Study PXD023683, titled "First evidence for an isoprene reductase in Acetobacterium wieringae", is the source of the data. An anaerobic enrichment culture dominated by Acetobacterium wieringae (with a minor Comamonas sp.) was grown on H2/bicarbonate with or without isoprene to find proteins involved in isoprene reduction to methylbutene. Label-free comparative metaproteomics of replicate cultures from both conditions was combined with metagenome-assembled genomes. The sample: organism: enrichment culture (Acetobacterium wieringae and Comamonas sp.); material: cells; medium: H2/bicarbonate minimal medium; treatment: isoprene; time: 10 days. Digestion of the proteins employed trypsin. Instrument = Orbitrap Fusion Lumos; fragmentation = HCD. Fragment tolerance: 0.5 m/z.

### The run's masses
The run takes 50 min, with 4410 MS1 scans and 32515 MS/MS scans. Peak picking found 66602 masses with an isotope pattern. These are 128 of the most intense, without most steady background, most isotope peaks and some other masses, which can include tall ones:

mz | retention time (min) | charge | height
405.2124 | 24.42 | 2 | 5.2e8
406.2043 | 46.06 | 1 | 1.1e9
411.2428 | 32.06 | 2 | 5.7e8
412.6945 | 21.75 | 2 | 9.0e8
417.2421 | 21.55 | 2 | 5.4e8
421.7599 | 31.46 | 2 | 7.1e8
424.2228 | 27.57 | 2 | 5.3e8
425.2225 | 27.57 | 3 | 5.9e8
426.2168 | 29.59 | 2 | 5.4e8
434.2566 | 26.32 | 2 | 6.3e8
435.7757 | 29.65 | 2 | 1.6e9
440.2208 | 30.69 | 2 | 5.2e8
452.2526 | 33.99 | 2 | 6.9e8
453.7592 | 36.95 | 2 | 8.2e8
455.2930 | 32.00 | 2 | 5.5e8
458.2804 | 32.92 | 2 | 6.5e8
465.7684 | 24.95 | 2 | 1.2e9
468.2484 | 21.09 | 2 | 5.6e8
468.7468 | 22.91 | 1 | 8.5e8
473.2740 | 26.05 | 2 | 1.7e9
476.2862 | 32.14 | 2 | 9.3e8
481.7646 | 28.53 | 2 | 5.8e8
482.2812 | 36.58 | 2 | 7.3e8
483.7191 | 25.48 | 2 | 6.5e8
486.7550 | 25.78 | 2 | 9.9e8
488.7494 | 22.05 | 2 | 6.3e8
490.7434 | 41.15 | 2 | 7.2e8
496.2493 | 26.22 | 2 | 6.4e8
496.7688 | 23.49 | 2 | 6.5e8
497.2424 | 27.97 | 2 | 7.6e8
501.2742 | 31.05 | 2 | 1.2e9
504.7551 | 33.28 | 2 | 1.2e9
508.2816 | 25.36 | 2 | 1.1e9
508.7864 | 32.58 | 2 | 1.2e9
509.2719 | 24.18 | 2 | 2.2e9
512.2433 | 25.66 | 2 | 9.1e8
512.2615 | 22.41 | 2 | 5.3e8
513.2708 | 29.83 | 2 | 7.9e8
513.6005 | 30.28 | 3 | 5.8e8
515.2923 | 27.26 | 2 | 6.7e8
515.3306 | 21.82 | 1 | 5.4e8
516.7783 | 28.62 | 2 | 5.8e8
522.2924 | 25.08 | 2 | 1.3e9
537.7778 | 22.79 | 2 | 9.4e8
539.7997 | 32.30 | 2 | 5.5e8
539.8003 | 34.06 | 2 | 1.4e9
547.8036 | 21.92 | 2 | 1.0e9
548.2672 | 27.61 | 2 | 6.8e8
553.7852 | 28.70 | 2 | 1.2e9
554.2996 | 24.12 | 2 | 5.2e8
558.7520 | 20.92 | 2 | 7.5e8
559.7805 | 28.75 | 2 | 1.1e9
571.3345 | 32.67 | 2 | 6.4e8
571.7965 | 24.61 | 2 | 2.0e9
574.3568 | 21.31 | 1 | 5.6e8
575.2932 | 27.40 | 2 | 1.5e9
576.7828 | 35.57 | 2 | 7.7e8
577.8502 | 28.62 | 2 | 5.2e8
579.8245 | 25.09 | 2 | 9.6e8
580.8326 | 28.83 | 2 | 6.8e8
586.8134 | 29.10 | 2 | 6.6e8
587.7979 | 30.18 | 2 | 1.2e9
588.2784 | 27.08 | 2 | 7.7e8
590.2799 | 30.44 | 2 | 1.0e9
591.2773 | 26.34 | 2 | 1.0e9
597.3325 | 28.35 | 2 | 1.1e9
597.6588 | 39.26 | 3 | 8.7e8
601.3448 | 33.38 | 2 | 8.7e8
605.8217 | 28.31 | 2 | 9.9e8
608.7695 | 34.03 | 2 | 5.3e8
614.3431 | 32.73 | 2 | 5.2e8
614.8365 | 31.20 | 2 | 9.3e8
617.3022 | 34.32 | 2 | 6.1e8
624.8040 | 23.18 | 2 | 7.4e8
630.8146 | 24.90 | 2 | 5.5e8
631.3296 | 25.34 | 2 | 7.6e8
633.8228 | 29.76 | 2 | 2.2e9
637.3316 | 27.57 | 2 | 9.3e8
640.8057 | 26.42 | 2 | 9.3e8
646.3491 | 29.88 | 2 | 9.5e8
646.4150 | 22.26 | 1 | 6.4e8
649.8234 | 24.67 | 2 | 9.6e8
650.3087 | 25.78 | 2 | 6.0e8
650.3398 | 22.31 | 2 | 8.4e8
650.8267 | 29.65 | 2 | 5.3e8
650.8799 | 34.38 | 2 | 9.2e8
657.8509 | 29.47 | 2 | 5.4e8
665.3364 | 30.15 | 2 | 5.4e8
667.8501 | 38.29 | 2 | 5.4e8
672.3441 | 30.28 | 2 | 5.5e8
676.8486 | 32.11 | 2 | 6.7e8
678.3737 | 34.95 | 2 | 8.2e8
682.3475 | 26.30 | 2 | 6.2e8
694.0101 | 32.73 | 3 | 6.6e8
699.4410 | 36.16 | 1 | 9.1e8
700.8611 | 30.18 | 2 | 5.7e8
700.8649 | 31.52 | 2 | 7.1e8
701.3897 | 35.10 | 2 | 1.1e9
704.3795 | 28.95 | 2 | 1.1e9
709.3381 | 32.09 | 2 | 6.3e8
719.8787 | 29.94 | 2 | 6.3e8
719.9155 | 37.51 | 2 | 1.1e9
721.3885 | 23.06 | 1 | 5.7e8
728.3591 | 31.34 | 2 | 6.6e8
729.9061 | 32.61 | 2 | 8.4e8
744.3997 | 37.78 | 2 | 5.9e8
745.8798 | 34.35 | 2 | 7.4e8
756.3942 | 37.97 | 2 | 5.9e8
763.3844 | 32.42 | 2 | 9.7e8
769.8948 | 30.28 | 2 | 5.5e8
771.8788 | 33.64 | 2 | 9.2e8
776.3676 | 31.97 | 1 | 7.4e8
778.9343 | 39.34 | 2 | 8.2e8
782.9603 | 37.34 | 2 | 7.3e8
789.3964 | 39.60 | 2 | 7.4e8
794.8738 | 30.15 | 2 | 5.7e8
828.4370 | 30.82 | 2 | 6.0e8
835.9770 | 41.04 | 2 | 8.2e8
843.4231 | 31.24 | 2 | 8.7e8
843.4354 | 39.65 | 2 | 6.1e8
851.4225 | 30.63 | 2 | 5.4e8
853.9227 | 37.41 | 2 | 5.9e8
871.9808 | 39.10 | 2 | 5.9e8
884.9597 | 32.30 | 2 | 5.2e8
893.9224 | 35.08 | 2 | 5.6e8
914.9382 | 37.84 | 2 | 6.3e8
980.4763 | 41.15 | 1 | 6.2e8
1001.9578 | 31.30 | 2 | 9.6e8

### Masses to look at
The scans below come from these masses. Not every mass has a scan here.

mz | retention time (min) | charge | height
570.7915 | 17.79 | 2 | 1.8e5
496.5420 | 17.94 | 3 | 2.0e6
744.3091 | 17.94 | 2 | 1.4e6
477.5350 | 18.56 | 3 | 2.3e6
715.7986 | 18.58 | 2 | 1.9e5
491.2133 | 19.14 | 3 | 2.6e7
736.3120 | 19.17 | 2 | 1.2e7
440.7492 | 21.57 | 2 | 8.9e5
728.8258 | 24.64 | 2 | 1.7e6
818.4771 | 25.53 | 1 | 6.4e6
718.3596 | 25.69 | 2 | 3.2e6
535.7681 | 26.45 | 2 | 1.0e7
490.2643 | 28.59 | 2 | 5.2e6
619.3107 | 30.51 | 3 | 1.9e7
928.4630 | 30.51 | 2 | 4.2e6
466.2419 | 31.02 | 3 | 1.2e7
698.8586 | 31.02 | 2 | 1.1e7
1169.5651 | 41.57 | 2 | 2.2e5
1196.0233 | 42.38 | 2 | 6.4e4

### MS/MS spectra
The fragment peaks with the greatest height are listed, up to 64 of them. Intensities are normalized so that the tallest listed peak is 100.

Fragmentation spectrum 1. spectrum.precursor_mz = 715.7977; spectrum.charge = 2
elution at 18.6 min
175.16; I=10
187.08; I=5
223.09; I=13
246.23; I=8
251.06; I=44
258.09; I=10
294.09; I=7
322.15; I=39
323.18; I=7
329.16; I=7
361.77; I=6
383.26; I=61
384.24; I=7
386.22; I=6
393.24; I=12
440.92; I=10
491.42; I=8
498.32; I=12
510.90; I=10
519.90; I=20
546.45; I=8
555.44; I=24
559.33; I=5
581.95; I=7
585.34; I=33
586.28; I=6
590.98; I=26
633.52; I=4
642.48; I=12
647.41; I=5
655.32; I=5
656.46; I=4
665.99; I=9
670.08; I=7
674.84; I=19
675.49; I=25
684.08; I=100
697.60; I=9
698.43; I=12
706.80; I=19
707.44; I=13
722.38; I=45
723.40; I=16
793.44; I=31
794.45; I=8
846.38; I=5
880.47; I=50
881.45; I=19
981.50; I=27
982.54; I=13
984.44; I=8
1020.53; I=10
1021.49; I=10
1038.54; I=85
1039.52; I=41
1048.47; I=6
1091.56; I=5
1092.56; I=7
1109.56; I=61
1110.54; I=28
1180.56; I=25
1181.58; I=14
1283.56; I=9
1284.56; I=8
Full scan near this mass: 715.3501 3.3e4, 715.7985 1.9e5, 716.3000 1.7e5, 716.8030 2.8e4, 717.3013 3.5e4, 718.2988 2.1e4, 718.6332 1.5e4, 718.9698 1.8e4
Candidate: M[Oxidation]CAAGTSAHSDHAR
Confidence: 0.99
Ion assignments: 175.16 [y1]; 223.09 [a2]; 246.23 [y2]; 251.06 [b2]; 294.09 [a3]; 322.15 [b3]; 383.26 [y3]; 384.24 [y3 isotope]; 393.24 [b4]; 440.92 [y8²⁺]; 491.42 [y9²⁺]; 498.32 [y4]; 510.90 [y10-H2O²⁺]; 519.90 [y10²⁺]; 546.45 [y11-H2O²⁺]; 555.44 [y11²⁺]; 581.95 [y12-H2O²⁺]; 585.34 [y5]; 586.28 [y5 isotope]; 590.98 [y12²⁺]; 633.52 [y13-H2O²⁺]; 642.48 [y13²⁺]; 706.80 [precursor-H2O²⁺]; 722.38 [y6]; 723.40 [y6 isotope]; 793.44 [y7]; 794.45 [y7 isotope]; 846.38 [b9]; 880.47 [y8]; 881.45 [y8 isotope]; 981.50 [y9]; 982.54 [y9 isotope]; 1020.53 [y10-H2O]; 1038.54 [y10]; 1039.52 [y10 isotope]; 1048.47 [b11]; 1091.56 [y11-H2O]; 1092.56 [y11-NH3]; 1109.56 [y11]; 1110.54 [y11 isotope]; 1180.56 [y12]; 1181.58 [y12 isotope]; 1283.56 [y13]; 1284.56 [y13 isotope]

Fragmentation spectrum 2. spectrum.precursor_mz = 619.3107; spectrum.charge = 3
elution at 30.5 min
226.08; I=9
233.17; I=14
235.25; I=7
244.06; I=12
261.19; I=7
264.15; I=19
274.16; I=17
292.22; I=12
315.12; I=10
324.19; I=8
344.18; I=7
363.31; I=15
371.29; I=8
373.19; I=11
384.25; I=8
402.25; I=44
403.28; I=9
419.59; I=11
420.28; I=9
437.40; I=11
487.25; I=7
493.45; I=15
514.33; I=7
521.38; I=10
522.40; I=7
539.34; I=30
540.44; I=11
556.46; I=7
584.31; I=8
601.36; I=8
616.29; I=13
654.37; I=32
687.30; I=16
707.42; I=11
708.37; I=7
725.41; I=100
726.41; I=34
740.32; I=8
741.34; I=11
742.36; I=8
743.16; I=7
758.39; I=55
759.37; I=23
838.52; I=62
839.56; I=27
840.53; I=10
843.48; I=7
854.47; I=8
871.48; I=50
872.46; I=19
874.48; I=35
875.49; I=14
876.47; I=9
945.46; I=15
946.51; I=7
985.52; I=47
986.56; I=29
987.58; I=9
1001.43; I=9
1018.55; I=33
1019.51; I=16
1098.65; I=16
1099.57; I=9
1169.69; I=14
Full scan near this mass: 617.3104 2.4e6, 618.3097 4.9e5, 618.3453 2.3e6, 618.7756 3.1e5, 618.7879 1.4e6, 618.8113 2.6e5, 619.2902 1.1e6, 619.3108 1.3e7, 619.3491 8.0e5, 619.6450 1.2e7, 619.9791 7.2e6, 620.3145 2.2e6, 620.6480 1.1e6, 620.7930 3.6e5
Candidate: DKENEAALFIADHPTGK
Confidence: 0.99
Ion assignments: 226.08 [b2-H2O]; 244.06 [b2 or b4²⁺]; 344.18 [b6²⁺]; 363.31 [y7²⁺]; 373.19 [b3]; 384.25 [y4-H2O]; 402.25 [y4]; 403.28 [y4 isotope]; 487.25 [b4]; 493.45 [y9²⁺]; 521.38 [y5-H2O]; 539.34 [y5]; 540.44 [y5 isotope]; 616.29 [b5]; 654.37 [y6]; 687.30 [b6]; 707.42 [y7-H2O]; 725.41 [y7]; 726.41 [y7 isotope]; 740.32 [b7-H2O]; 741.34 [b7-NH3]; 758.39 [b7]; 759.37 [b7 isotope]; 838.52 [y8]; 839.56 [y8 isotope]; 843.48 [a8]; 854.47 [b8-NH3]; 871.48 [b8]; 872.46 [b8 isotope]; 985.52 [y9]; 986.56 [y9 isotope]; 1018.55 [b9]; 1019.51 [b9 isotope]; 1098.65 [y10]; 1099.57 [y10 isotope]; 1169.69 [y11]

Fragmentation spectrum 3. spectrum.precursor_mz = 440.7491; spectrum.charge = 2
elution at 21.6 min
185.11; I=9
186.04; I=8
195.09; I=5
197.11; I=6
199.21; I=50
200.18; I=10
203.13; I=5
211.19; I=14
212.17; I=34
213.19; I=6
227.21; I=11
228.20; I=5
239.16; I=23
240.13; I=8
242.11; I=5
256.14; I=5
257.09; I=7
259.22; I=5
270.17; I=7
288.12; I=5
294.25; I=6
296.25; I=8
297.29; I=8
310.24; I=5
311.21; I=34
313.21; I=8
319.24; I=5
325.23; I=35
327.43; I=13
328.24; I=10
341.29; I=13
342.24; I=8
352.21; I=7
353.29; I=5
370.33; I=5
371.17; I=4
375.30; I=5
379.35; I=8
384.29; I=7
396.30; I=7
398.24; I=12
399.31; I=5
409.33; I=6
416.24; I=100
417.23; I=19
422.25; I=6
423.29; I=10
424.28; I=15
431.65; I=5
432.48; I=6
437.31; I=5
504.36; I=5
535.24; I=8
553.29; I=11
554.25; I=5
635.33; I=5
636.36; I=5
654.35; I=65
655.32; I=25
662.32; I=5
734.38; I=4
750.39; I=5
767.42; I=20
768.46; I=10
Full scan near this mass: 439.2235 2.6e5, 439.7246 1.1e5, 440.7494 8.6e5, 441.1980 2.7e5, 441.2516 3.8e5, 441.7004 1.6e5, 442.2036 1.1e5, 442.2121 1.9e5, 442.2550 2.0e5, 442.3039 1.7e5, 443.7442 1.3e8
Candidate: LITHPGDK
Confidence: 0.95
Ion assignments: 199.21 [a2]; 227.21 [b2]; 310.24 [b3-H2O]; 319.24 [y3]; 328.24 [b3]; 398.24 [y4-H2O]; 416.24 [y4]; 417.23 [y4 isotope]; 437.31 [a4]; 535.24 [y5-H2O]; 553.29 [y5]; 554.25 [y5 isotope]; 636.36 [y6-H2O]; 654.35 [y6]; 655.32 [y6 isotope]; 734.38 [b7]; 750.39 [y7-NH3]; 767.42 [y7]; 768.46 [y7 isotope]

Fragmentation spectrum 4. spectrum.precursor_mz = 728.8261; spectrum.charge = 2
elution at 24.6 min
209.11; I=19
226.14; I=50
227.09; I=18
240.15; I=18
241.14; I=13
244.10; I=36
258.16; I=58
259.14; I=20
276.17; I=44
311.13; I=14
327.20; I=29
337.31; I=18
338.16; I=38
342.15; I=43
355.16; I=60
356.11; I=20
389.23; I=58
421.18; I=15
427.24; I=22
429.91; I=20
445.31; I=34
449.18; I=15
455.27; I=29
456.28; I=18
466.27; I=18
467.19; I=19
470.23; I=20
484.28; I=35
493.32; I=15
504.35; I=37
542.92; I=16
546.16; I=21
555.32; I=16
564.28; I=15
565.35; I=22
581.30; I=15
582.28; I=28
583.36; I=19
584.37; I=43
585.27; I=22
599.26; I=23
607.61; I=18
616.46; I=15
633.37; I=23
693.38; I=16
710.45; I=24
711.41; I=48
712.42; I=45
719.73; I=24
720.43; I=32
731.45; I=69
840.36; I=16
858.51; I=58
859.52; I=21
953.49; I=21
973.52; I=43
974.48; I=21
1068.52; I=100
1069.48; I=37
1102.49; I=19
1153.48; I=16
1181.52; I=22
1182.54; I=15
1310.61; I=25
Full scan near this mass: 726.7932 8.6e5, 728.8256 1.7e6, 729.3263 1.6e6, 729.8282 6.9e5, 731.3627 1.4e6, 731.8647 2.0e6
Candidate: [Gln->pyro-Glu]-QNEEDKPEDLEK
Confidence: 0.99
Ion assignments: 209.11 [b2-NH3]; 226.14 [b2]; 258.16 [y2-H2O]; 276.17 [y2]; 327.20 [a3]; 338.16 [b3-NH3]; 355.16 [b3]; 356.11 [b3 isotope]; 389.23 [y3]; 429.91 [y7²⁺]; 466.27 [b4-H2O]; 467.19 [b4-NH3]; 484.28 [b4]; 504.35 [y4]; 581.30 [b5-H2O]; 582.28 [b5-NH3]; 599.26 [b5]; 616.46 [y10²⁺]; 633.37 [y5]; 719.73 [precursor-H2O²⁺]; 858.51 [y7]; 859.52 [y7 isotope]; 953.49 [b8]; 973.52 [y8]; 974.48 [y8 isotope]; 1068.52 [b9]; 1069.48 [b9 isotope]; 1102.49 [y9]; 1181.52 [b10]; 1182.54 [b10 isotope]; 1310.61 [b11]

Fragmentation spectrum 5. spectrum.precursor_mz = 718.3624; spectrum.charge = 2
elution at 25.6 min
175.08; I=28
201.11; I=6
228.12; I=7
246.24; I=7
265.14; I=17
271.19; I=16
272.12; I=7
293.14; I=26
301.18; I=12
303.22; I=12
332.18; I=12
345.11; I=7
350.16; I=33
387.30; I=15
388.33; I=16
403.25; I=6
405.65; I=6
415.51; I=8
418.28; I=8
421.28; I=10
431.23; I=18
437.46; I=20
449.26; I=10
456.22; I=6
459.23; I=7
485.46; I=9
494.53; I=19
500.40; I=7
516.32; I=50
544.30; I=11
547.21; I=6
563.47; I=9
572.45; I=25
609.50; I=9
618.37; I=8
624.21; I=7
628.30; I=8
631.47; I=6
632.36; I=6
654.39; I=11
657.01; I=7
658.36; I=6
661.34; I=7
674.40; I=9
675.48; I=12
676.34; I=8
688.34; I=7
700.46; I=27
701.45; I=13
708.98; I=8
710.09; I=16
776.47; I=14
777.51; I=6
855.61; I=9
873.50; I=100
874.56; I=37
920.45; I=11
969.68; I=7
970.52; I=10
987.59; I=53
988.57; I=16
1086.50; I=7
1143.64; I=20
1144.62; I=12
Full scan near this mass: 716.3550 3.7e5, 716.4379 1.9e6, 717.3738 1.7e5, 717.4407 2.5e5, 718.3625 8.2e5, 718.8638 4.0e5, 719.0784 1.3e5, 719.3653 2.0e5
Candidate: YEGVNPTGSIKDR
Confidence: 0.99
Ion assignments: 175.08 [y1]; 265.14 [a2]; 293.14 [b2]; 332.18 [b3-H2O]; 350.16 [b3]; 418.28 [y3]; 421.28 [a4]; 431.23 [b4-H2O]; 437.46 [y8²⁺]; 449.26 [b4]; 485.46 [y9-H2O²⁺]; 494.53 [y9²⁺]; 572.45 [y11²⁺]; 618.37 [y5]; 631.47 [b12²⁺]; 632.36 [a6]; 658.36 [y6-NH3]; 675.48 [y6]; 776.47 [y7]; 777.51 [y7 isotope]; 873.50 [y8]; 874.56 [y8 isotope]; 969.68 [y9-H2O]; 970.52 [y9-NH3]; 987.59 [y9]; 988.57 [y9 isotope]; 1086.50 [y10]; 1143.64 [y11]; 1144.62 [y11 isotope]

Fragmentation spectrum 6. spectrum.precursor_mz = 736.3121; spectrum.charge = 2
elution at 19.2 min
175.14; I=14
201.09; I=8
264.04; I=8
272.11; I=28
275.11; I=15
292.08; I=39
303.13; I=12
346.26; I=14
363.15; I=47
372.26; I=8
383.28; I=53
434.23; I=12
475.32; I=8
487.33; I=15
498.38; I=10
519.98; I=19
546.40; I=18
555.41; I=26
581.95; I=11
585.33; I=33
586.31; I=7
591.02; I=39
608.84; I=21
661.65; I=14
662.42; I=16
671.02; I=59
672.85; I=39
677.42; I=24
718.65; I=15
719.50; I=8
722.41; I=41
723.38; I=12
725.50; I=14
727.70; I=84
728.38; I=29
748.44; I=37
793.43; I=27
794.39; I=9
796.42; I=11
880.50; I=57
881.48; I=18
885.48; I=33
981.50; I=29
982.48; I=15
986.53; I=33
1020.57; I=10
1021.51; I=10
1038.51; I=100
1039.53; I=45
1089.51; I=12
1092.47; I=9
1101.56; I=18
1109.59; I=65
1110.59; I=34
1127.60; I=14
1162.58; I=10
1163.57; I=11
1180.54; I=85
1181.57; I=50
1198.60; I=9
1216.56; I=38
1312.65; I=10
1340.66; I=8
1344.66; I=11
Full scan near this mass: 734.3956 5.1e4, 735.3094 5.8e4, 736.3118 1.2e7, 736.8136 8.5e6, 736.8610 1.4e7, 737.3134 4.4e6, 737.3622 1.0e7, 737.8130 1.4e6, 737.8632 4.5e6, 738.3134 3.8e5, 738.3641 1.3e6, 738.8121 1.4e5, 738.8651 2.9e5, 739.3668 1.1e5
Relative to scan 1, the neutral mass is about 41.03 Da heavier. The peaks in common include that scan's y8, y9, y10, y10²⁺, y11, y11²⁺, y12 and y12²⁺. Shifted by that mass: scan 1's b2 to 292.08, b3 to 363.15, b4 to 434.23, b11 to 1089.51.
Candidate: MC[Carbamidomethyl]AAGTSAHSDHAR
Confidence: 0.99
Ion assignments: 175.14 [y1]; 264.04 [a2]; 275.11 [b2-NH3]; 292.08 [b2]; 363.15 [b3]; 383.28 [y3]; 434.23 [b4]; 498.38 [y4]; 519.98 [y10²⁺]; 555.41 [y11²⁺]; 581.95 [y12-H2O²⁺]; 585.33 [y5]; 586.31 [y5 isotope]; 591.02 [y12²⁺]; 671.02 [y13²⁺]; 722.41 [y6]; 723.38 [y6 isotope]; 727.70 [precursor-H2O²⁺]; 793.43 [y7]; 794.39 [y7 isotope]; 880.50 [y8]; 881.48 [y8 isotope]; 981.50 [y9]; 982.48 [y9 isotope]; 1038.51 [y10]; 1039.53 [y10 isotope]; 1089.51 [b11]; 1109.59 [y11]; 1110.59 [y11 isotope]; 1162.58 [y12-H2O]; 1163.57 [y12-NH3]; 1180.54 [y12]; 1181.57 [y12 isotope]; 1340.66 [y13]

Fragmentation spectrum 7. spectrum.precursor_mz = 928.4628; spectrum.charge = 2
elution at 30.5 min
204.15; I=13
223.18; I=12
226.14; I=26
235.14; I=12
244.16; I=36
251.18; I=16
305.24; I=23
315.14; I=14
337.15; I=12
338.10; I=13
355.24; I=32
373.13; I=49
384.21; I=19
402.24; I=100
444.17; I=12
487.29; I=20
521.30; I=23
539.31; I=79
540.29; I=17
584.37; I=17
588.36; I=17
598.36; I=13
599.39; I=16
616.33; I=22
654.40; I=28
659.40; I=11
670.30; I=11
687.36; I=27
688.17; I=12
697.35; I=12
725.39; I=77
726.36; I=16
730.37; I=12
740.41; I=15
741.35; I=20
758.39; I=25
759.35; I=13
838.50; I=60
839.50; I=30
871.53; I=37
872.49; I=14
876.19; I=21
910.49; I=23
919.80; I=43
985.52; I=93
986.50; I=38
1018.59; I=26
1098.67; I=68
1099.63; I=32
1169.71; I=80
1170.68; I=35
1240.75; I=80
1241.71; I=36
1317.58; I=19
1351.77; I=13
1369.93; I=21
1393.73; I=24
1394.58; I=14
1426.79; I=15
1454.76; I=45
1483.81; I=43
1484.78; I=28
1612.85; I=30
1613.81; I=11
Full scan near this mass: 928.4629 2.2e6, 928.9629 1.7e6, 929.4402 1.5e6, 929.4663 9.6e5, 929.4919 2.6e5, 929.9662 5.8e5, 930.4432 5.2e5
The same neutral mass as scan 2, in a different charge state and at about the same time. The peaks in common include scan 2's y4, y5, y6, y7, y8, y9, y10 and y11.
Candidate: DKENEAALFIADHPTGK
Confidence: 0.99
Ion assignments: 204.15 [y2]; 226.14 [b2-H2O]; 244.16 [b2]; 305.24 [y3]; 355.24 [b3-H2O]; 373.13 [b3]; 384.21 [y4-H2O]; 402.24 [y4]; 487.29 [b4]; 521.30 [y5-H2O]; 539.31 [y5]; 540.29 [y5 isotope]; 588.36 [a5]; 598.36 [b5-H2O]; 599.39 [b5-NH3]; 616.33 [b5]; 654.40 [y6]; 659.40 [a6]; 670.30 [b6-NH3]; 687.36 [b6]; 688.17 [b6 isotope]; 725.39 [y7]; 726.36 [y7 isotope]; 730.37 [a7]; 740.41 [b7-H2O]; 741.35 [b7-NH3]; 758.39 [b7]; 759.35 [b7 isotope]; 838.50 [y8]; 839.50 [y8 isotope]; 919.80 [precursor-H2O²⁺]; 985.52 [y9]; 986.50 [y9 isotope]; 1018.59 [b9]; 1098.67 [y10]; 1099.63 [y10 isotope]; 1169.71 [y11]; 1170.68 [y11 isotope]; 1240.75 [y12]; 1241.71 [y12 isotope]; 1317.58 [b12]; 1351.77 [y13-H2O]; 1426.79 [a13]; 1454.76 [b13]; 1483.81 [y14]; 1484.78 [y14 isotope]; 1612.85 [y15]; 1613.81 [y15 isotope]

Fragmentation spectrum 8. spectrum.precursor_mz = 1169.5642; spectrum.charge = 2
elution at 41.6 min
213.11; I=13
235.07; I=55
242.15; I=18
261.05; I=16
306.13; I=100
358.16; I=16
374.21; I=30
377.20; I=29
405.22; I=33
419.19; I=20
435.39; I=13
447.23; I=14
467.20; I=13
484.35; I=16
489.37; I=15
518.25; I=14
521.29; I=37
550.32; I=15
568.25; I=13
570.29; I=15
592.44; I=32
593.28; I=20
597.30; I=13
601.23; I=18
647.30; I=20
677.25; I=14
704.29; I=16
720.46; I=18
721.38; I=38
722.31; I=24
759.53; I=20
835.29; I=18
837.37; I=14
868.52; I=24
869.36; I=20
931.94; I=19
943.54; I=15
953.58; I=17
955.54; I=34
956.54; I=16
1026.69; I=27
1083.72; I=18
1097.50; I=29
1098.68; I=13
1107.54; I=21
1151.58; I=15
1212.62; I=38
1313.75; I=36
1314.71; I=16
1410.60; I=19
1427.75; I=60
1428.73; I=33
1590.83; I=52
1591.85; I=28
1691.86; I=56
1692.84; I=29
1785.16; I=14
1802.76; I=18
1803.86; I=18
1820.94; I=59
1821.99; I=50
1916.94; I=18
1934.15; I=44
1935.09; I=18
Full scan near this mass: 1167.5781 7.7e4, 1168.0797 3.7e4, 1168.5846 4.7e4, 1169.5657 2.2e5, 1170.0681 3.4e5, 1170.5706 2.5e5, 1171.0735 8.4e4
Candidate: YAAVLETYNTDAASFEAFLNK
Confidence: 0.99
Ion assignments: 235.07 [b2]; 261.05 [y2]; 306.13 [b3]; 374.21 [y3]; 377.20 [a4]; 405.22 [b4]; 518.25 [b5]; 521.29 [y4]; 592.44 [y5]; 647.30 [b6]; 704.29 [y6-NH3]; 720.46 [a7]; 721.38 [y6]; 868.52 [y7]; 955.54 [y8]; 956.54 [y8 isotope]; 1026.69 [y9]; 1097.50 [y10]; 1098.68 [y10 isotope]; 1212.62 [y11]; 1313.75 [y12]; 1314.71 [y12 isotope]; 1427.75 [y13]; 1428.73 [y13 isotope]; 1590.83 [y14]; 1591.85 [y14 isotope]; 1691.86 [y15]; 1692.84 [y15 isotope]; 1820.94 [y16]; 1821.99 [y16 isotope]; 1916.94 [y17-NH3]; 1934.15 [y17]; 1935.09 [y17 isotope]

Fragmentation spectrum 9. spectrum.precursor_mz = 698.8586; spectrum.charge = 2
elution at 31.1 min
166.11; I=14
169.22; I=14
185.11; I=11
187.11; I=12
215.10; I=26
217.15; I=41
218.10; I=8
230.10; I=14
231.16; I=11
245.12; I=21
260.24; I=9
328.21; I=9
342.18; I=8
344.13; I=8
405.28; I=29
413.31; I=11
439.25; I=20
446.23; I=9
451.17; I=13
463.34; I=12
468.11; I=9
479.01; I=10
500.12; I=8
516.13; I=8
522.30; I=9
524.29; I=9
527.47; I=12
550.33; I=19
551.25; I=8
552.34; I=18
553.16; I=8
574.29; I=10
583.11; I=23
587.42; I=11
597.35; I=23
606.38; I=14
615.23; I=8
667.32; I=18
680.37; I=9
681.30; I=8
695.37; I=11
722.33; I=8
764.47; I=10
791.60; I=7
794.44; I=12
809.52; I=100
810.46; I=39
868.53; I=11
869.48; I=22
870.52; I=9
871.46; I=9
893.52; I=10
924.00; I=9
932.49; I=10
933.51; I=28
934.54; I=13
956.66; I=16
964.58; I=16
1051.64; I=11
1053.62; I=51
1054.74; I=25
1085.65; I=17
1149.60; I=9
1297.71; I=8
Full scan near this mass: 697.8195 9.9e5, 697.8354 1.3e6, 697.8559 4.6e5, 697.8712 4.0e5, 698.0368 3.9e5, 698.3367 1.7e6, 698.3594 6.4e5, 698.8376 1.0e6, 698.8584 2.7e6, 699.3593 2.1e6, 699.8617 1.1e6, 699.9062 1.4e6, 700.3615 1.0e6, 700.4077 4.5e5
Candidate: VDEPFPDTHVLK
Confidence: 0.99
Ion assignments: 187.11 [a2]; 215.10 [b2]; 260.24 [y2]; 344.13 [b3]; 405.28 [y7²⁺]; 413.31 [a4]; 479.01 [y8²⁺]; 527.47 [y9²⁺]; 597.35 [y5]; 667.32 [b6-H2O]; 695.37 [y6-NH3]; 791.60 [y7-H2O]; 809.52 [y7]; 810.46 [y7 isotope]; 956.66 [y8]; 1053.62 [y9]; 1054.74 [y9 isotope]; 1297.71 [y11]

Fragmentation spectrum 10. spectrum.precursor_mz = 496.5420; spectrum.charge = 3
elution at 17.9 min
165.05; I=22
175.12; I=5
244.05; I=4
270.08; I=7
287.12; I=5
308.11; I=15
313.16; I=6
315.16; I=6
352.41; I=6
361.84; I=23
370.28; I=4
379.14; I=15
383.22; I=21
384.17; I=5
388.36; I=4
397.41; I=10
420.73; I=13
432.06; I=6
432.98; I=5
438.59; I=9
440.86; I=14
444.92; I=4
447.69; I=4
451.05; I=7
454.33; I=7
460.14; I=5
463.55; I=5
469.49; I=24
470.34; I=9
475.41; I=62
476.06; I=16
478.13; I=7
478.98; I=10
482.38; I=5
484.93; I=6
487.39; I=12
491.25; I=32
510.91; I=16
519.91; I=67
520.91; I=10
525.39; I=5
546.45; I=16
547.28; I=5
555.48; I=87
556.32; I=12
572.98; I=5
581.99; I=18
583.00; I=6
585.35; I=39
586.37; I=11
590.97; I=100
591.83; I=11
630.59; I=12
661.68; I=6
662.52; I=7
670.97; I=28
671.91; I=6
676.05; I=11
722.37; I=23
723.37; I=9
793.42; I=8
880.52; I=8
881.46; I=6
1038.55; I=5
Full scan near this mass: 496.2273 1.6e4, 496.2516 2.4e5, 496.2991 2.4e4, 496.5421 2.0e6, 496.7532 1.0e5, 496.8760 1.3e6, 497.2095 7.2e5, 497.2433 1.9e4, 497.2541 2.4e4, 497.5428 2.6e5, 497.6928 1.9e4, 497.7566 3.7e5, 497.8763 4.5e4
Relative to scan 1, the neutral mass is about 57.02 Da heavier. Shared peaks include scan 1's y7, y8, y8²⁺, y9²⁺, y10, y10²⁺, y11²⁺ and y12²⁺. Moved by the same mass, divided by the ion's charge: scan 1's b2 to 308.11, b3 to 379.14, y13²⁺ to 670.97.
Candidate: M[Oxidation]C[Carbamidomethyl]AAGTSAHSDHAR
Confidence: 0.99
Ion assignments: 175.12 [y1]; 308.11 [b2]; 361.84 [y6²⁺]; 379.14 [b3]; 383.22 [y3]; 384.17 [y3 isotope]; 397.41 [y7²⁺]; 438.59 [b13³⁺]; 440.86 [y8²⁺]; 482.38 [y9-H2O²⁺]; 491.25 [y9²⁺]; 510.91 [y10-H2O²⁺]; 519.91 [y10²⁺]; 546.45 [y11-H2O²⁺]; 555.48 [y11²⁺]; 581.99 [y12-H2O²⁺]; 585.35 [y5]; 586.37 [y5 isotope]; 590.97 [y12²⁺]; 670.97 [y13²⁺]; 722.37 [y6]; 723.37 [y6 isotope]; 793.42 [y7]; 880.52 [y8]; 881.46 [y8 isotope]; 1038.55 [y10]

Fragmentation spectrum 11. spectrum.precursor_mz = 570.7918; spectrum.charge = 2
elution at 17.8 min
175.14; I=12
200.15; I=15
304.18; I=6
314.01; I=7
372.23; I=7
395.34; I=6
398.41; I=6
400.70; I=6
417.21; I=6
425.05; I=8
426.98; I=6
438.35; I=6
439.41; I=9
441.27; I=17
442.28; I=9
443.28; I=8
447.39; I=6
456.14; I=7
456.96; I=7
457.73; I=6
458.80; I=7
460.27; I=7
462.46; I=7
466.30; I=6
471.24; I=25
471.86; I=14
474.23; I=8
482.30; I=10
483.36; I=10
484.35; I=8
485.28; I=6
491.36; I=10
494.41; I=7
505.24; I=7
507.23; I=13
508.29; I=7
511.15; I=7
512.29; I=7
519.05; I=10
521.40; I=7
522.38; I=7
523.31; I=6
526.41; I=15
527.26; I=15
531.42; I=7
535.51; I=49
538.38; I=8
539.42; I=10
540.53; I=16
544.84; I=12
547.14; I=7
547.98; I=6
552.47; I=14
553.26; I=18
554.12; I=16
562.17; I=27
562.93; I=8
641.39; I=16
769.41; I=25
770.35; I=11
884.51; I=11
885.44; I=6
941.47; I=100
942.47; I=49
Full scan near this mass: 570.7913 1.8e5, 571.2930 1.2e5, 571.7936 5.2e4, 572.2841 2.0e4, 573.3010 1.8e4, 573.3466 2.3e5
Candidate: AKGDQTVHER
Confidence: 0.99
Ion assignments: 175.14 [y1]; 200.15 [b2]; 304.18 [y2]; 372.23 [b4]; 441.27 [y3]; 471.24 [y8²⁺]; 482.30 [b5-H2O]; 526.41 [y9-H2O²⁺]; 535.51 [y9²⁺]; 641.39 [y5]; 769.41 [y6]; 770.35 [y6 isotope]; 884.51 [y7]; 885.44 [y7 isotope]; 941.47 [y8]; 942.47 [y8 isotope]

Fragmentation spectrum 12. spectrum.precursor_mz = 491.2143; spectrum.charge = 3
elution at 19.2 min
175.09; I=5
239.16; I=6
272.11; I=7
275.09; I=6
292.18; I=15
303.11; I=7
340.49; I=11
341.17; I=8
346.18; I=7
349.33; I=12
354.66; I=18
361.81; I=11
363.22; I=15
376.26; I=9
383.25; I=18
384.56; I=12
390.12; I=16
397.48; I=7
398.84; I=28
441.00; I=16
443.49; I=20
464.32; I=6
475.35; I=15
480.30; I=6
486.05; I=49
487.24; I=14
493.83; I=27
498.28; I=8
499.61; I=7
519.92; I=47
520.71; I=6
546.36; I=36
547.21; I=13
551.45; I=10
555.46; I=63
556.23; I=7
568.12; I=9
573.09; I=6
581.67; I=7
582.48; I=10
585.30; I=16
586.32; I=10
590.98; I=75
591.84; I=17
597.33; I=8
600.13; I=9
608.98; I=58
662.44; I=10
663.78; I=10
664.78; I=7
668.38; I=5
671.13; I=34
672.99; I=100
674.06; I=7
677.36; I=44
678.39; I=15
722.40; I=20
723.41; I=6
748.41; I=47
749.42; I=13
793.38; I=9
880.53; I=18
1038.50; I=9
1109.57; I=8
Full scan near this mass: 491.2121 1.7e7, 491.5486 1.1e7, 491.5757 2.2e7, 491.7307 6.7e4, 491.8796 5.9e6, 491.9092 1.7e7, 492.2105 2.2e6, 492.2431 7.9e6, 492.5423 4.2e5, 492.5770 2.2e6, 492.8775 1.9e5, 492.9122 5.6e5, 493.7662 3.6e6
Same neutral mass as scan 6, at another charge and at about the same time. Recurring here: scan 6's y7, y8, y10, y10²⁺, y11, y11²⁺, y12²⁺ and y13²⁺.
Candidate: MC[Carbamidomethyl]AAGTSAHSDHAR
Confidence: 0.90
Ion assignments: 175.09 [y1]; 292.18 [b2]; 340.49 [b7²⁺]; 361.81 [y6²⁺]; 363.22 [b3]; 383.25 [y3]; 397.48 [y7²⁺]; 441.00 [y8²⁺]; 480.30 [y4-H2O]; 498.28 [y4]; 519.92 [y10²⁺]; 546.36 [y11-H2O²⁺]; 555.46 [y11²⁺]; 585.30 [y5]; 590.98 [y12²⁺]; 671.13 [y13²⁺]; 722.40 [y6]; 723.41 [y6 isotope]; 793.38 [y7]; 880.53 [y8]; 1038.50 [y10]; 1109.57 [y11]

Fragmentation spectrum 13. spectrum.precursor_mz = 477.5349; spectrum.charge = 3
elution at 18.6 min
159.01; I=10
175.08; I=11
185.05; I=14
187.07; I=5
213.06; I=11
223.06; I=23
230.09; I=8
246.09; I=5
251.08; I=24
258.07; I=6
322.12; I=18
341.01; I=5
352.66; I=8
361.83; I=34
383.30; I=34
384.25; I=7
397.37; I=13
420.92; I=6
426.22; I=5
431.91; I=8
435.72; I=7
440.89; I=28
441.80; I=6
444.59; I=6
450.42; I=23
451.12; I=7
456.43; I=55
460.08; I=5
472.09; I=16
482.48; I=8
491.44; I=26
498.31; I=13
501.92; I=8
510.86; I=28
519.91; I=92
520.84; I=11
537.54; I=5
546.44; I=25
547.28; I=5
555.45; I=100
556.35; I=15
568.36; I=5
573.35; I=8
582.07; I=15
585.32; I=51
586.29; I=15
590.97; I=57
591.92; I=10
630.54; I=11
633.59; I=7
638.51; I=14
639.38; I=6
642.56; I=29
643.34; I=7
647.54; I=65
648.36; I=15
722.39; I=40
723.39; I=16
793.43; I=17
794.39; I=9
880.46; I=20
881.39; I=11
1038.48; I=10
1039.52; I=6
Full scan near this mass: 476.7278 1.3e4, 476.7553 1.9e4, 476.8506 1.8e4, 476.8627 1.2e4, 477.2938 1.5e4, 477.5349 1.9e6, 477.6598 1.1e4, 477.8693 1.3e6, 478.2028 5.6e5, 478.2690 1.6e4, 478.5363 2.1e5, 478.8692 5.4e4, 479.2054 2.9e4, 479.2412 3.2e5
Same neutral mass as scan 1, in a different charge state and at about the same time. The peaks in common include that scan's y8, y8²⁺, y9²⁺, y10, y10²⁺, y11²⁺, y12²⁺ and y13²⁺.
Candidate: M[Oxidation]CAAGTSAHSDHAR
Confidence: 0.99
Ion assignments: 175.08 [y1]; 223.06 [a2]; 246.09 [y2]; 251.08 [b2]; 322.12 [b3]; 361.83 [y6²⁺]; 383.30 [y3]; 384.25 [y3 isotope]; 397.37 [y7²⁺]; 431.91 [y8-H2O²⁺]; 440.89 [y8²⁺]; 491.44 [y9²⁺]; 498.31 [y4]; 510.86 [y10-H2O²⁺]; 519.91 [y10²⁺]; 546.44 [y11-H2O²⁺]; 555.45 [y11²⁺]; 568.36 [y5-NH3]; 585.32 [y5]; 586.29 [y5 isotope]; 590.97 [y12²⁺]; 642.56 [y13²⁺]; 722.39 [y6]; 723.39 [y6 isotope]; 793.43 [y7]; 794.39 [y7 isotope]; 880.46 [y8]; 881.39 [y8 isotope]; 1038.48 [y10]; 1039.52 [y10 isotope]

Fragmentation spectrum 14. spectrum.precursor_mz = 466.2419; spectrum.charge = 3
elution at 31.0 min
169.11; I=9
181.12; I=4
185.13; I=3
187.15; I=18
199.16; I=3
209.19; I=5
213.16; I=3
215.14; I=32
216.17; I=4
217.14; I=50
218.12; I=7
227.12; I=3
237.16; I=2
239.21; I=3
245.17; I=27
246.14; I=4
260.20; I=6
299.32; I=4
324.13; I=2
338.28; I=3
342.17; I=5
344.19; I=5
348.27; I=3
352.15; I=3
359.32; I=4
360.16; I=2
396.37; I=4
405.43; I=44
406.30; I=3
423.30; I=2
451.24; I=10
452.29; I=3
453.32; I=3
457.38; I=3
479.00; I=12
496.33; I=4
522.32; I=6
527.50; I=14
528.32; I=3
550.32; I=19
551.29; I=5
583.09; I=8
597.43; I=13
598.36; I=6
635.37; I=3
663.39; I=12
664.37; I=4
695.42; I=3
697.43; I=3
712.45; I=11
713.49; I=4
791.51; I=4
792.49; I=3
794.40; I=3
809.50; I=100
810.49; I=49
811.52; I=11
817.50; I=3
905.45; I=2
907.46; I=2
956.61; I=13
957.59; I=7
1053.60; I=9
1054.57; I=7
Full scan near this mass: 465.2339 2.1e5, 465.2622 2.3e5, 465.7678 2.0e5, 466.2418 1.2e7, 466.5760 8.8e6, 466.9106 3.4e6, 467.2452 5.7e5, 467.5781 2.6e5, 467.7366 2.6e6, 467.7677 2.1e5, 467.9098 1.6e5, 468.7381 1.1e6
The same neutral mass as scan 9, at another charge and at about the same time. The peaks in common include scan 9's y2, y5, y7, y7²⁺, y8, y8²⁺, y9 and y9²⁺.
Candidate: VDEPFPDTHVLK
Confidence: 0.99
Ion assignments: 187.15 [a2]; 215.14 [b2]; 260.20 [y2]; 344.19 [b3]; 359.32 [y3]; 405.43 [y7²⁺]; 423.30 [b4-H2O]; 451.24 [b8²⁺]; 479.00 [y8²⁺]; 496.33 [y4]; 527.50 [y9²⁺]; 583.09 [y10-H2O²⁺]; 597.43 [y5]; 598.36 [y5 isotope]; 695.42 [y6-NH3]; 712.45 [y6]; 713.49 [y6 isotope]; 791.51 [y7-H2O]; 809.50 [y7]; 810.49 [y7 isotope]; 956.61 [y8]; 957.59 [y8 isotope]; 1053.60 [y9]; 1054.57 [y9 isotope]

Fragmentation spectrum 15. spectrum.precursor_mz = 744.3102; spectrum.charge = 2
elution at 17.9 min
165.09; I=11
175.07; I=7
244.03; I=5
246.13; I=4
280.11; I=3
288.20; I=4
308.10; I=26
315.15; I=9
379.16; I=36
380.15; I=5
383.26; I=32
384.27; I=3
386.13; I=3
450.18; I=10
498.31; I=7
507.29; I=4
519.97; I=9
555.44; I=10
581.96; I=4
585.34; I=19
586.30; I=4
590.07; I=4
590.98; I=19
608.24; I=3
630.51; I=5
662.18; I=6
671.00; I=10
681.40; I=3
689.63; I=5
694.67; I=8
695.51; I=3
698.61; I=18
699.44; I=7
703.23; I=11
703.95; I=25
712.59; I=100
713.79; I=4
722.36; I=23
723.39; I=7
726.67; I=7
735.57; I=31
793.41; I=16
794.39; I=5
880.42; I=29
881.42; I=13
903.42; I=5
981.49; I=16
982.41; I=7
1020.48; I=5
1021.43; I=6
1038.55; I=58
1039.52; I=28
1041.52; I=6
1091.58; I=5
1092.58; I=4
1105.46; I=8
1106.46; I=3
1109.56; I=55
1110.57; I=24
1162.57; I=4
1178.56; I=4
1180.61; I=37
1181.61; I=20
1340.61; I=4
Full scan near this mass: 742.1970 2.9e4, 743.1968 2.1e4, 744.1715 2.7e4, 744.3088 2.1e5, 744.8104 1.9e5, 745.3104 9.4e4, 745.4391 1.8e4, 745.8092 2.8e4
Same neutral mass as scan 10, at another charge and at about the same time. Shared peaks include that scan's y6, y7, y8, y10, y10²⁺, y11²⁺, y12²⁺ and y13²⁺.
Candidate: M[Oxidation]C[Carbamidomethyl]AAGTSAHSDHAR
Confidence: 0.99
Ion assignments: 175.07 [y1]; 246.13 [y2]; 280.11 [a2]; 308.10 [b2]; 379.16 [b3]; 380.15 [b3 isotope]; 383.26 [y3]; 384.27 [y3 isotope]; 450.18 [b4]; 498.31 [y4]; 507.29 [b5]; 519.97 [y10²⁺]; 555.44 [y11²⁺]; 585.34 [y5]; 586.30 [y5 isotope]; 590.98 [y12²⁺]; 608.24 [b6]; 671.00 [y13²⁺]; 722.36 [y6]; 723.39 [y6 isotope]; 735.57 [precursor-H2O²⁺]; 793.41 [y7]; 794.39 [y7 isotope]; 880.42 [y8]; 881.42 [y8 isotope]; 903.42 [b9]; 981.49 [y9]; 982.41 [y9 isotope]; 1020.48 [y10-H2O]; 1021.43 [y10-NH3]; 1038.55 [y10]; 1039.52 [y10 isotope]; 1091.58 [y11-H2O]; 1105.46 [b11]; 1106.46 [b11 isotope]; 1109.56 [y11]; 1110.57 [y11 isotope]; 1162.57 [y12-H2O]; 1180.61 [y12]; 1181.61 [y12 isotope]; 1340.61 [y13]

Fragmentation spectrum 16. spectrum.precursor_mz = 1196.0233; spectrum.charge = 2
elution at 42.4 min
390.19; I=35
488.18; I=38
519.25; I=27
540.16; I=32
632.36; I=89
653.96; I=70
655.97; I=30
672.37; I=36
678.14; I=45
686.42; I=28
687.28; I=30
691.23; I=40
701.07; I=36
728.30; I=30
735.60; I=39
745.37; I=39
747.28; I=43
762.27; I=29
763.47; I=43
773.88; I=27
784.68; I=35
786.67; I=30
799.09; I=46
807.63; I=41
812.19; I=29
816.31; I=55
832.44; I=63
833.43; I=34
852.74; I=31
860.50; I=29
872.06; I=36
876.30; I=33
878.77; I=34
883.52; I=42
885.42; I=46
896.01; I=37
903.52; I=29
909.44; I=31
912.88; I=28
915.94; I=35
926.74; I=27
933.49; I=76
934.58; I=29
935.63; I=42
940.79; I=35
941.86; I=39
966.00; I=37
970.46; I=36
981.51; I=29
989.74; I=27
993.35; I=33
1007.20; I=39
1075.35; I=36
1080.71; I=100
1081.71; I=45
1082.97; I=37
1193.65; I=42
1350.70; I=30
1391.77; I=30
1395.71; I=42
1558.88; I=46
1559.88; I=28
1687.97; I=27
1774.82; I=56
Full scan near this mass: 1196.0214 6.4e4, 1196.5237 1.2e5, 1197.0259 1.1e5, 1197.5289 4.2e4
Candidate: NDEEESEYDSIFTSLLENEK
Confidence: 0.99
Ion assignments: 390.19 [y3]; 488.18 [b4]; 519.25 [y4]; 632.36 [y5]; 745.37 [y6]; 832.44 [y7]; 833.43 [y7 isotope]; 933.49 [y8]; 934.58 [y8 isotope]; 1080.71 [y9]; 1081.71 [y9 isotope]; 1193.65 [y10]; 1395.71 [y12]; 1558.88 [y13]; 1559.88 [y13 isotope]; 1687.97 [y14]; 1774.82 [y15]

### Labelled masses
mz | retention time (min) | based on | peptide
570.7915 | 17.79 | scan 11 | AKGDQTVHER
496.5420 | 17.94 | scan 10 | M[Oxidation]C[Carbamidomethyl]AAGTSAHSDHAR
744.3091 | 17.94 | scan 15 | M[Oxidation]C[Carbamidomethyl]AAGTSAHSDHAR
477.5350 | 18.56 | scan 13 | M[Oxidation]CAAGTSAHSDHAR
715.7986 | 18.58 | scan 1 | M[Oxidation]CAAGTSAHSDHAR
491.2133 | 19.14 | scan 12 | MC[Carbamidomethyl]AAGTSAHSDHAR
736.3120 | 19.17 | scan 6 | MC[Carbamidomethyl]AAGTSAHSDHAR
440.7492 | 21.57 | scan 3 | LITHPGDK
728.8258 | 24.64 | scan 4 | [Gln->pyro-Glu]-QNEEDKPEDLEK
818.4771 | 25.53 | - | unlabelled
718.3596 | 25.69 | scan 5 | YEGVNPTGSIKDR
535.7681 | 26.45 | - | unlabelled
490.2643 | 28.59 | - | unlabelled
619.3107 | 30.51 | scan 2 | DKENEAALFIADHPTGK
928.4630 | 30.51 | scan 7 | DKENEAALFIADHPTGK
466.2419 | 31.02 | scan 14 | VDEPFPDTHVLK
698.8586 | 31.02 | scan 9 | VDEPFPDTHVLK
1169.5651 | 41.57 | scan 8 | YAAVLETYNTDAASFEAFLNK
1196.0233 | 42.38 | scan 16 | NDEEESEYDSIFTSLLENEK